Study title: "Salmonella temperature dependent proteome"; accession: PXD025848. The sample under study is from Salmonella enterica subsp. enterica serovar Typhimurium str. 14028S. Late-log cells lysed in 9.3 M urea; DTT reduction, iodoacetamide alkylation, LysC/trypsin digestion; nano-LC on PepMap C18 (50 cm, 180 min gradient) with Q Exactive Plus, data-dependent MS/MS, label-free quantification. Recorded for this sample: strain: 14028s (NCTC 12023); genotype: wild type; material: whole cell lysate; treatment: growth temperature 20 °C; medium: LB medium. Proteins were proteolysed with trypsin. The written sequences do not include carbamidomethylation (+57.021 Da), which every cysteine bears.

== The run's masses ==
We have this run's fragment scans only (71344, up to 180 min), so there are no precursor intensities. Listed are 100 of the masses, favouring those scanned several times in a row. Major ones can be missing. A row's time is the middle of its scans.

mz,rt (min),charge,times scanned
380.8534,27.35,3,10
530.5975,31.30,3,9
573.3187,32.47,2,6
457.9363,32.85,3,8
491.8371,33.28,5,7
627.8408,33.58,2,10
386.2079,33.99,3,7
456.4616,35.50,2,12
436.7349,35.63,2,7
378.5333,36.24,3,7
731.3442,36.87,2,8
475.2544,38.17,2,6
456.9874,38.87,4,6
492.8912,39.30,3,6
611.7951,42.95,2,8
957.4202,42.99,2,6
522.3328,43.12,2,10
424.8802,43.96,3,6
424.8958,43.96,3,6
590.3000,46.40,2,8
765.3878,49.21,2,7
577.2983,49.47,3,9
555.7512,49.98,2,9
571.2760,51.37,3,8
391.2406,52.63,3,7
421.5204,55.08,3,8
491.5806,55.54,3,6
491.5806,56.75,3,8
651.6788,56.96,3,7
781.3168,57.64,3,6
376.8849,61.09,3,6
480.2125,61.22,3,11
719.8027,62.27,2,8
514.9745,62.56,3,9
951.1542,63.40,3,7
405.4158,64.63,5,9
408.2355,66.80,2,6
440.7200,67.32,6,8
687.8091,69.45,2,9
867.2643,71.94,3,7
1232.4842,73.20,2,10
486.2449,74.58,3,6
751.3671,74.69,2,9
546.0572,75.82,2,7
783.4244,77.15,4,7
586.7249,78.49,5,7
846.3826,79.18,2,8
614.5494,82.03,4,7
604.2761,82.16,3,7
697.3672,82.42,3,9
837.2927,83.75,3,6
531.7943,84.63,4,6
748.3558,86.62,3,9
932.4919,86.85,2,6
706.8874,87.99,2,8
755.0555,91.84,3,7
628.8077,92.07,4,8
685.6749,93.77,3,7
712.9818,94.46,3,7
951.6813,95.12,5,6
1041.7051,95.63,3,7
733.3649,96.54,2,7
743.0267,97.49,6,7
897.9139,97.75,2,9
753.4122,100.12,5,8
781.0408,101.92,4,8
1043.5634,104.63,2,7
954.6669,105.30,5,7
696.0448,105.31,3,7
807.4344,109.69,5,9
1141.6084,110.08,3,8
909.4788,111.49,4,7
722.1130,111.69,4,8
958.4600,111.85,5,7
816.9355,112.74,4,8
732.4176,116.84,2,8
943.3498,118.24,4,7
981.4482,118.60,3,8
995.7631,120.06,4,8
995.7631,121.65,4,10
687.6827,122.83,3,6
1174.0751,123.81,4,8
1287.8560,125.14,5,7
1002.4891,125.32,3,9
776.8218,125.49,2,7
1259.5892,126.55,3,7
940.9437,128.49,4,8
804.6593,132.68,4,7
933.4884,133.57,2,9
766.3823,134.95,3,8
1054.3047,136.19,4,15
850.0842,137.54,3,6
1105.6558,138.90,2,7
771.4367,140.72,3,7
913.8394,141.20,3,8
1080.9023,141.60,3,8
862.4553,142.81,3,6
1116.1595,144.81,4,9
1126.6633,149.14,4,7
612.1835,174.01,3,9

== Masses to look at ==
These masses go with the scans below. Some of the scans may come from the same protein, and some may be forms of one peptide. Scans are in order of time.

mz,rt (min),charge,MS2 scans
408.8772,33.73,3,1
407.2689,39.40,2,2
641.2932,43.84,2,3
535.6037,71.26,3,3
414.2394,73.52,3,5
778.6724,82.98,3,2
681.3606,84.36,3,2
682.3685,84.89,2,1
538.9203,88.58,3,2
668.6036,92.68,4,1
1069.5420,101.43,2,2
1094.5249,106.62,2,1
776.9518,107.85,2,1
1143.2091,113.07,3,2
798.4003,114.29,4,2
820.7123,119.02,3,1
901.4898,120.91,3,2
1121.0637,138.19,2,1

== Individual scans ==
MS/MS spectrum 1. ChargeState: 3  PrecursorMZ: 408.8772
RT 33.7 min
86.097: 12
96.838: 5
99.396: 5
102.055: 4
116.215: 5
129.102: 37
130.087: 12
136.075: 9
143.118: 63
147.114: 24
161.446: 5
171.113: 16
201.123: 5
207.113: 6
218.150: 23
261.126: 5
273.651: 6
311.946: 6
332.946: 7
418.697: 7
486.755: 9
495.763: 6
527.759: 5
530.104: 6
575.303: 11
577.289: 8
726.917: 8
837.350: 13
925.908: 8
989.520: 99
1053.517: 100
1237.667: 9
Proposed peptides: not identified

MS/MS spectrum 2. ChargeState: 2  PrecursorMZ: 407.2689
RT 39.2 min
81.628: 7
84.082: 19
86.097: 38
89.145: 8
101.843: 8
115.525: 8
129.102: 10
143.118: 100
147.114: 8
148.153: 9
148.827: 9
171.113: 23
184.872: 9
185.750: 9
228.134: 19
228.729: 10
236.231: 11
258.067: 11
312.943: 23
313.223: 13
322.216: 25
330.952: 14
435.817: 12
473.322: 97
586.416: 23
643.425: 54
Proposed peptides:
* GLGIAVRK	fair
Peak annotations:
y1 147.114
y4 473.322
y6 643.425
y6++ 322.216
b2 171.113
b3 228.134
y1-H2O 129.102
a2 143.118
immonium K-NH3 84.082
immonium L/I 86.097

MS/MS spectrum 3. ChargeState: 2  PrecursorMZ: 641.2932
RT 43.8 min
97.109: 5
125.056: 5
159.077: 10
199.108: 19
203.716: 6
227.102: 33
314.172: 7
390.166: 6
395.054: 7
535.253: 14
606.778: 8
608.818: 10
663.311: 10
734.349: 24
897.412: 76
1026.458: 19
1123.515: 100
Proposed peptides:
* ASPEYAQMQEK	firm
Peak annotations:
y4 535.253
y5 663.311
y6 734.349
y7 897.412
y8 1026.458
y9 1123.515
b2 159.077
internal PE-CO 199.108
internal PE 227.102
internal PEY 390.166

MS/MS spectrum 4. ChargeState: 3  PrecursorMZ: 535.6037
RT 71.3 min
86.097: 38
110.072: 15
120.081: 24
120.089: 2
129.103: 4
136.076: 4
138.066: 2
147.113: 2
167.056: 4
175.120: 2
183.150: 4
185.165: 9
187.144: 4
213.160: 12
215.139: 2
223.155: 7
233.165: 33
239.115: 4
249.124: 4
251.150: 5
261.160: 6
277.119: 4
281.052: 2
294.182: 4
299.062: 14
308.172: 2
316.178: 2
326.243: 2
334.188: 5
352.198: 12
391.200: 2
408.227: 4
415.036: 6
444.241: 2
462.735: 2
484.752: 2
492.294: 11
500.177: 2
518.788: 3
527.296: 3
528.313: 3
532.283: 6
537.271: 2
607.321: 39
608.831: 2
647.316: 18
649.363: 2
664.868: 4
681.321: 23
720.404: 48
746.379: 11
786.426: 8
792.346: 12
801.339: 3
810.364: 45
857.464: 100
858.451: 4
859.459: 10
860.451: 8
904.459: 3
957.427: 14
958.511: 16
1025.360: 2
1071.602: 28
Proposed peptides: not identified
Some peaks fit a peptide that may have been co-isolated: LFEGSENFK/2 at m/z 535.76, with y1 147.113, b2 261.160, y2 294.182, y3 408.227, y4 537.271, y6 681.321, y7 810.364, y8 957.427

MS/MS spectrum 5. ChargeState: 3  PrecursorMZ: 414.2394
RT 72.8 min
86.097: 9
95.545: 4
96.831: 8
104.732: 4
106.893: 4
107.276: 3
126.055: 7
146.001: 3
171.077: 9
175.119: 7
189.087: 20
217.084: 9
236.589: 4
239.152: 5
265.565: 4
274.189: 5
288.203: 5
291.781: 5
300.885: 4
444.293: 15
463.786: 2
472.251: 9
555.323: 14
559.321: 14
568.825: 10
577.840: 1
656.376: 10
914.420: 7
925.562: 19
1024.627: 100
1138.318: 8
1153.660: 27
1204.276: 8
Proposed peptides: unassigned

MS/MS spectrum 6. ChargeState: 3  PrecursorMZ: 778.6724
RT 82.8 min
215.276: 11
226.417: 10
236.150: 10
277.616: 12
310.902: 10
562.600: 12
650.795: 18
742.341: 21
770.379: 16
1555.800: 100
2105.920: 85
Proposed peptides:
* NNPDYAIMDERASDPDYYGK	tentative
Peak annotations:
y6 742.341
y11++ 650.795
y18 2105.920

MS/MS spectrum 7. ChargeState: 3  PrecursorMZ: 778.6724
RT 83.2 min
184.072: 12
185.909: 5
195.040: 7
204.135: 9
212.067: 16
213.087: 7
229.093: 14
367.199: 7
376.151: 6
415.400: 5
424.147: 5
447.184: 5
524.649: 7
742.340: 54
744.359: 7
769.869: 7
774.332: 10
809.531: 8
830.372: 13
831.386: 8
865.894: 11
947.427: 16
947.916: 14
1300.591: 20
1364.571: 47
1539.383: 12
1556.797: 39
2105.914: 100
Proposed peptides:
* NNPDYAIMDERASDPDYYGK	good
Peak annotations:
y2 204.135
y3 367.199
y6 742.340
y11 1300.591
y14++ 830.372
y15++ 865.894
y16++ 947.427
y18 2105.914
b2 229.093
b2-NH3 212.067
b4-NH3 424.147
internal PD 213.087
internal PDY 376.151

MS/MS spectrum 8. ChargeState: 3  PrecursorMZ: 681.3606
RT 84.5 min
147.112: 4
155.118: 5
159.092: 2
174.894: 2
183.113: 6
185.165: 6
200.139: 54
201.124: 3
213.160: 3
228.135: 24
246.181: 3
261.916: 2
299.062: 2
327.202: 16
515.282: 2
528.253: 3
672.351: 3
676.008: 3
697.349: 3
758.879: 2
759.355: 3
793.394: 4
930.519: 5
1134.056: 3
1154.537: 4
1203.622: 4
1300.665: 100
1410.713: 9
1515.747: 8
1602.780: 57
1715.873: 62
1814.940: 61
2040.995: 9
Proposed peptides:
* NIVISSQPGTDDRVQWVK	firm
Peak annotations:
y1 147.112
y2 246.181
y7 930.519
y10 1203.622
y11 1300.665
y13 1515.747
y14 1602.780
y15 1715.873
y16 1814.940
b2 228.135
b3 327.202
y12-H2O 1410.713
a2 200.139
internal IS-H2O 183.113
internal IV-CO 185.165
internal IS 201.124
internal IV 213.160
immonium W 159.092

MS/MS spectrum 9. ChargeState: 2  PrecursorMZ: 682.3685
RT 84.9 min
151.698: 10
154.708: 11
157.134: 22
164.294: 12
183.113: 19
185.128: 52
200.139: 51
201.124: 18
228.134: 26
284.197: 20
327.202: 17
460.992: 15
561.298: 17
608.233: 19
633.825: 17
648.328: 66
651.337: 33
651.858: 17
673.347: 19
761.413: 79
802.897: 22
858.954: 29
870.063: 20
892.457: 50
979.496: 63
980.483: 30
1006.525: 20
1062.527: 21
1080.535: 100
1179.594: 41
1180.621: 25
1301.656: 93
Proposed peptides:
* IAVTSMLSASAQGK	firm
Peak annotations:
y6 561.298
y7 648.328
y8 761.413
y9 892.457
y10 979.496
y11 1080.535
y12 1179.594
b2 185.128
b3 284.197
y11-H2O 1062.527
a2 157.134
internal VT-H2O 183.113
internal VT 201.124

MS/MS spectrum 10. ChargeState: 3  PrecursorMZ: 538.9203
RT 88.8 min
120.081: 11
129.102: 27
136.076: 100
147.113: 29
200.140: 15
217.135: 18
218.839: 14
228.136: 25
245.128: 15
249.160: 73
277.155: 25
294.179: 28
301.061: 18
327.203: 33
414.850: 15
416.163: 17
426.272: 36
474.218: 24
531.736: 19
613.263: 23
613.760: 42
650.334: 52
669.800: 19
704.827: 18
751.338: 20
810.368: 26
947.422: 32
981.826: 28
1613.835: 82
Proposed peptides:
* LYIYDHCPFCVK	firm
Peak annotations:
y1 147.113
y5 650.334
y6 810.368
y7 947.422
y7++ 474.218
y9++ 613.263
y10++ 669.800
y11++ 751.338
b2 277.155
b8++ 531.736
y1-H2O 129.102
a2 249.160
internal PF-CO 217.135
internal PF 245.128
immonium F 120.081
immonium Y 136.076

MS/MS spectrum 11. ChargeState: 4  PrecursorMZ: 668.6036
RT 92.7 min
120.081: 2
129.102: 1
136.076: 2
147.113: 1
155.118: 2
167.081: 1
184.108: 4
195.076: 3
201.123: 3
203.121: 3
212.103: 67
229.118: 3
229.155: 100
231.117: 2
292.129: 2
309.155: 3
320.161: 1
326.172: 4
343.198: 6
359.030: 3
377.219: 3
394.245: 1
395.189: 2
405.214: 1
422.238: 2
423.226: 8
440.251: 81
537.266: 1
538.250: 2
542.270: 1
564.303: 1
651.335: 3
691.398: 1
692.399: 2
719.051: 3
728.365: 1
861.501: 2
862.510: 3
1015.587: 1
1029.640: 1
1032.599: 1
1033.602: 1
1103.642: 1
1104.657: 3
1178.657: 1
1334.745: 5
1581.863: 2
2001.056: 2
Proposed peptides:
* REQQVSFSQPYYEGLSAVVVTRK	tentative
Peak annotations:
y1 147.113
y10 1029.640
y14 1581.863
b4 542.270
b6 728.365
y1-H2O 129.102
immonium F 120.081
immonium Y 136.076

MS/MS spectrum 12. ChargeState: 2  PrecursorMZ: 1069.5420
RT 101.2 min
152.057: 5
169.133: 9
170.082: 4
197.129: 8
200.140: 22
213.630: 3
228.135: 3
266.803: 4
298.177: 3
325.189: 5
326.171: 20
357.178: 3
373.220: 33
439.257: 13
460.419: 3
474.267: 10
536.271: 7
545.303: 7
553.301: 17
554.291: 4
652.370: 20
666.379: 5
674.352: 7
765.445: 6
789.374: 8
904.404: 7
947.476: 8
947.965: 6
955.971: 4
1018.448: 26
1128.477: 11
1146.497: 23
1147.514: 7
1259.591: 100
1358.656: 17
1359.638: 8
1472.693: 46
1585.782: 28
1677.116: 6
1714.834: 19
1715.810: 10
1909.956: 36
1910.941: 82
Proposed peptides:
* NIPVELNVLQNDDEATPTR	firm
Peak annotations:
y3 373.220
y4 474.267
y5 545.303
y6 674.352
y7 789.374
y8 904.404
y9 1018.448
y10 1146.497
y11 1259.591
y12 1358.656
y13 1472.693
y14 1585.782
y15 1714.834
y17 1910.941
y17++ 955.971
b2 228.135
b3 325.189
b5 553.301
b6 666.379
y10-H2O 1128.477
y17-NH3++ 947.476
b5-NH3 536.271
a2 200.140
internal PV-CO 169.133
internal PV 197.129
internal PVE 326.171
internal ELN 357.178
internal IPVE 439.257
internal PVELNV 652.370

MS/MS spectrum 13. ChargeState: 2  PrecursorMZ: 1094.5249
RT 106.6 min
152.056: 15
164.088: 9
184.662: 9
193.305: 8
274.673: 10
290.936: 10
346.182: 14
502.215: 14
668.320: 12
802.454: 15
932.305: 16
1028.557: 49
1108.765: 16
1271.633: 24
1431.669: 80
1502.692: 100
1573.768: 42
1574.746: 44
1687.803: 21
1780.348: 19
Proposed peptides:
* SVDEAIAACGDAPEIMVIGGGR	good
Peak annotations:
y4 346.182
y8 802.454
y10 1028.557
y13 1271.633
y14 1431.669
y15 1502.692
y16 1573.768
b5 502.215
b7-H2O 668.320

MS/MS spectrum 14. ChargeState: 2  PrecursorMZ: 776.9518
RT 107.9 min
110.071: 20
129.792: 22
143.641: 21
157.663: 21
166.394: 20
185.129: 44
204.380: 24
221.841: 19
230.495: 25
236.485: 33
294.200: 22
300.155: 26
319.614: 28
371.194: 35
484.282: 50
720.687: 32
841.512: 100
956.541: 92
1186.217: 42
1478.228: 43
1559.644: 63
Proposed peptides:
* ALADLIDPATGAVVVK	good
Peak annotations:
y9 841.512
y10 956.541
b2 185.129
b4 371.194
b5 484.282
internal LAD 300.155

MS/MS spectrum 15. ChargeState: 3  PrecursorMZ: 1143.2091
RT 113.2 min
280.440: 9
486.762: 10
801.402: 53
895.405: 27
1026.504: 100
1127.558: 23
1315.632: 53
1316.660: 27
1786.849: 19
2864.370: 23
Proposed peptides:
* LHQWSDQPQFGLDFDNALSTTPQPNTWQR	tentative
Peak annotations:
y6 801.402
y8 1026.504
y9 1127.558
y11 1315.632
b7 895.405

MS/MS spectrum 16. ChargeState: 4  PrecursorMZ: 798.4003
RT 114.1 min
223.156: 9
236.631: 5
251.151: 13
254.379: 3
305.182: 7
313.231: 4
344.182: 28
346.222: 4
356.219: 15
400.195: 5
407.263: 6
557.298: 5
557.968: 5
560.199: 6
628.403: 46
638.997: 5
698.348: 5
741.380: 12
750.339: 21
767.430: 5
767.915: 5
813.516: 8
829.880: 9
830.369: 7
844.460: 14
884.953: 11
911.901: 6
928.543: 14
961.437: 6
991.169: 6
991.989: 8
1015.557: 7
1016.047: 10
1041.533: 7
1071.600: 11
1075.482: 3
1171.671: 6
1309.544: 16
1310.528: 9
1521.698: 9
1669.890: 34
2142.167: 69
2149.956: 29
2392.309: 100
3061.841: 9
Proposed peptides:
* DDSRYLPESMDIVHYVDNLDGKPLLTGK	good
Peak annotations:
y3 305.182
y6 628.403
y8 813.516
y8++ 407.263
y9 928.543
y15 1669.890
y15+++ 557.298
b6 750.339
b11 1309.544
b13 1521.698
b14++ 829.880
b18 2149.956
b18++ 1075.482
b7-NH3 830.369
internal VHY 400.195
internal PESMD 560.199

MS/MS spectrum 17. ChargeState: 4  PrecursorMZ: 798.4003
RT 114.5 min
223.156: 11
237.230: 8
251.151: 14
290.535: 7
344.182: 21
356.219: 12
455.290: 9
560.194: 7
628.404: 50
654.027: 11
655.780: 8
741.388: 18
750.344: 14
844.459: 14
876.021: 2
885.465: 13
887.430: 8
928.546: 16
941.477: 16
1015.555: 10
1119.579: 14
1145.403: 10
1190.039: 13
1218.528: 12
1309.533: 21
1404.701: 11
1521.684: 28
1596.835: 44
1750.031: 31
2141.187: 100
Same precursor as scan 16 and at about the same time. The peaks in common include that scan's b6, b11, b13, y6 and y9.
Proposed peptides:
* DDSRYLPESMDIVHYVDNLDGKPLLTGK	tentative
Peak annotations:
y6 628.404
y9 928.546
b6 750.344
b11 1309.533
b13 1521.684
b23+++ 887.430

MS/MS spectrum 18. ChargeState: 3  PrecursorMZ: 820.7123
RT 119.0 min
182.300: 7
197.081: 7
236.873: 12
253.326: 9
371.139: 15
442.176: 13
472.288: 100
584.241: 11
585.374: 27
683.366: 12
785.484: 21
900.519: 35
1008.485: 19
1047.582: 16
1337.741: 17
Proposed peptides:
* EMQAECSFTNQSFDSLIPSLR	good
Peak annotations:
y4 472.288
y5 585.374
y7 785.484
y8 900.519
y9 1047.582
b3-H2O 371.139
b4-H2O 442.176

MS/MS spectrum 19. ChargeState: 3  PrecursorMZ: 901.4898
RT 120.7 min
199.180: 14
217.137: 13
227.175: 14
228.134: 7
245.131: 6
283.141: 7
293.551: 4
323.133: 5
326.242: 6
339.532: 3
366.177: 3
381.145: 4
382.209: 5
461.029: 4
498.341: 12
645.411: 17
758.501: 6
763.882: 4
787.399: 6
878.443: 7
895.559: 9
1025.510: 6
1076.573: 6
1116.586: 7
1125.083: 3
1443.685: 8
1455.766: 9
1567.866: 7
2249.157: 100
Proposed peptides:
* LIVQPNAVNGELSEDDIHLFPLLR	good
Peak annotations:
y4 498.341
y5 645.411
y6 758.501
y7 895.559
y13 1567.866
y19++ 1076.573
y20 2249.157
y20++ 1125.083
b2 227.175
b3 326.242
y20-NH3++ 1116.586
a2 199.180
internal VQ 228.134
internal FP 245.131
internal PNA 283.141
internal DIH 366.177
internal PNAV 382.209

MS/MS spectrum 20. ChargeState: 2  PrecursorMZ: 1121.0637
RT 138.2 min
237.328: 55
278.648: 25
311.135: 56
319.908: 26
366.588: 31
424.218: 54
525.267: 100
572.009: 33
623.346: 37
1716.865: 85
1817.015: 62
Proposed peptides:
* [Gln->pyro-Glu]-QQAITPVAYDSYLNAFTDLK	tentative
Peak annotations:
y5 623.346
y15 1716.865
b3 311.135
b4 424.218
b5 525.267

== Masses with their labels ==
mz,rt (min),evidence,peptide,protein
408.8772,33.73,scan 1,no label,-
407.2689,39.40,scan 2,GLGIAVRK (uncertain),"Arginine-binding periplasmic protein (A0A0F6BAL8), if the peptide is right"
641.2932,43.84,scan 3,ASPEYAQMQEK,Arginine-binding periplasmic protein (A0A0F6BAL8)
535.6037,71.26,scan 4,no label,-
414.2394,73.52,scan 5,no label,-
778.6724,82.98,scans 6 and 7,NNPDYAIMDERASDPDYYGK,Arginine-binding periplasmic protein (A0A0F6BAL8)
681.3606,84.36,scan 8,NIVISSQPGTDDRVQWVK,folA
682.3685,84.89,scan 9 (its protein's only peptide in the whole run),IAVTSMLSASAQGK,usg (rests on one peptide)
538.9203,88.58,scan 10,LYIYDHCPFCVK,grxB
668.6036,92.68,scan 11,REQQVSFSQPYYEGLSAVVVTRK (uncertain),"Arginine-binding periplasmic protein (A0A0F6BAL8), if the peptide is right"
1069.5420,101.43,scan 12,NIPVELNVLQNDDEATPTR,grxB
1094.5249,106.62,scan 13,SVDEAIAACGDAPEIMVIGGGR,folA
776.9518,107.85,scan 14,ALADLIDPATGAVVVK,fdoG
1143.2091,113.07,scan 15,LHQWSDQPQFGLDFDNALSTTPQPNTWQR (uncertain),"Probable ketoamine kinase YniA (A0A0F6B0R0), if the peptide is right"
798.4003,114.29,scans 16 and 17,DDSRYLPESMDIVHYVDNLDGKPLLTGK,grxB
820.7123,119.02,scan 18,EMQAECSFTNQSFDSLIPSLR,Arginine-binding periplasmic protein (A0A0F6BAL8)
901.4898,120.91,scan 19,LIVQPNAVNGELSEDDIHLFPLLR,grxB
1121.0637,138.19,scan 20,[Gln->pyro-Glu]-QQAITPVAYDSYLNAFTDLK (uncertain),"Arginine-binding periplasmic protein (A0A0F6BAL8), if the peptide is right"

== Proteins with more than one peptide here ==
- Scans 3, 7 and 18: 3 peptides of Arginine-binding periplasmic protein (STM14_5232, A0A0F6BAL8). These scans cover residues 59-79, 187-206 and 232-242 of its 246 residues. Scans 2, 6, 11 and 20 may belong here too.
- Scans 8 and 13: 2 peptides of Dihydrofolate reductase (folA, A0A0F6AWM2). These scans cover residues 59-98 of its 159 residues.
- Scans 10, 12, 16 and 19: 4 peptides of Glutaredoxin 2 (grxB, A0A0F6AZZ8). These scans cover residues 3-14, 23-41, 54-81 and 157-180 of its 215 residues. Scan 17 may belong here too.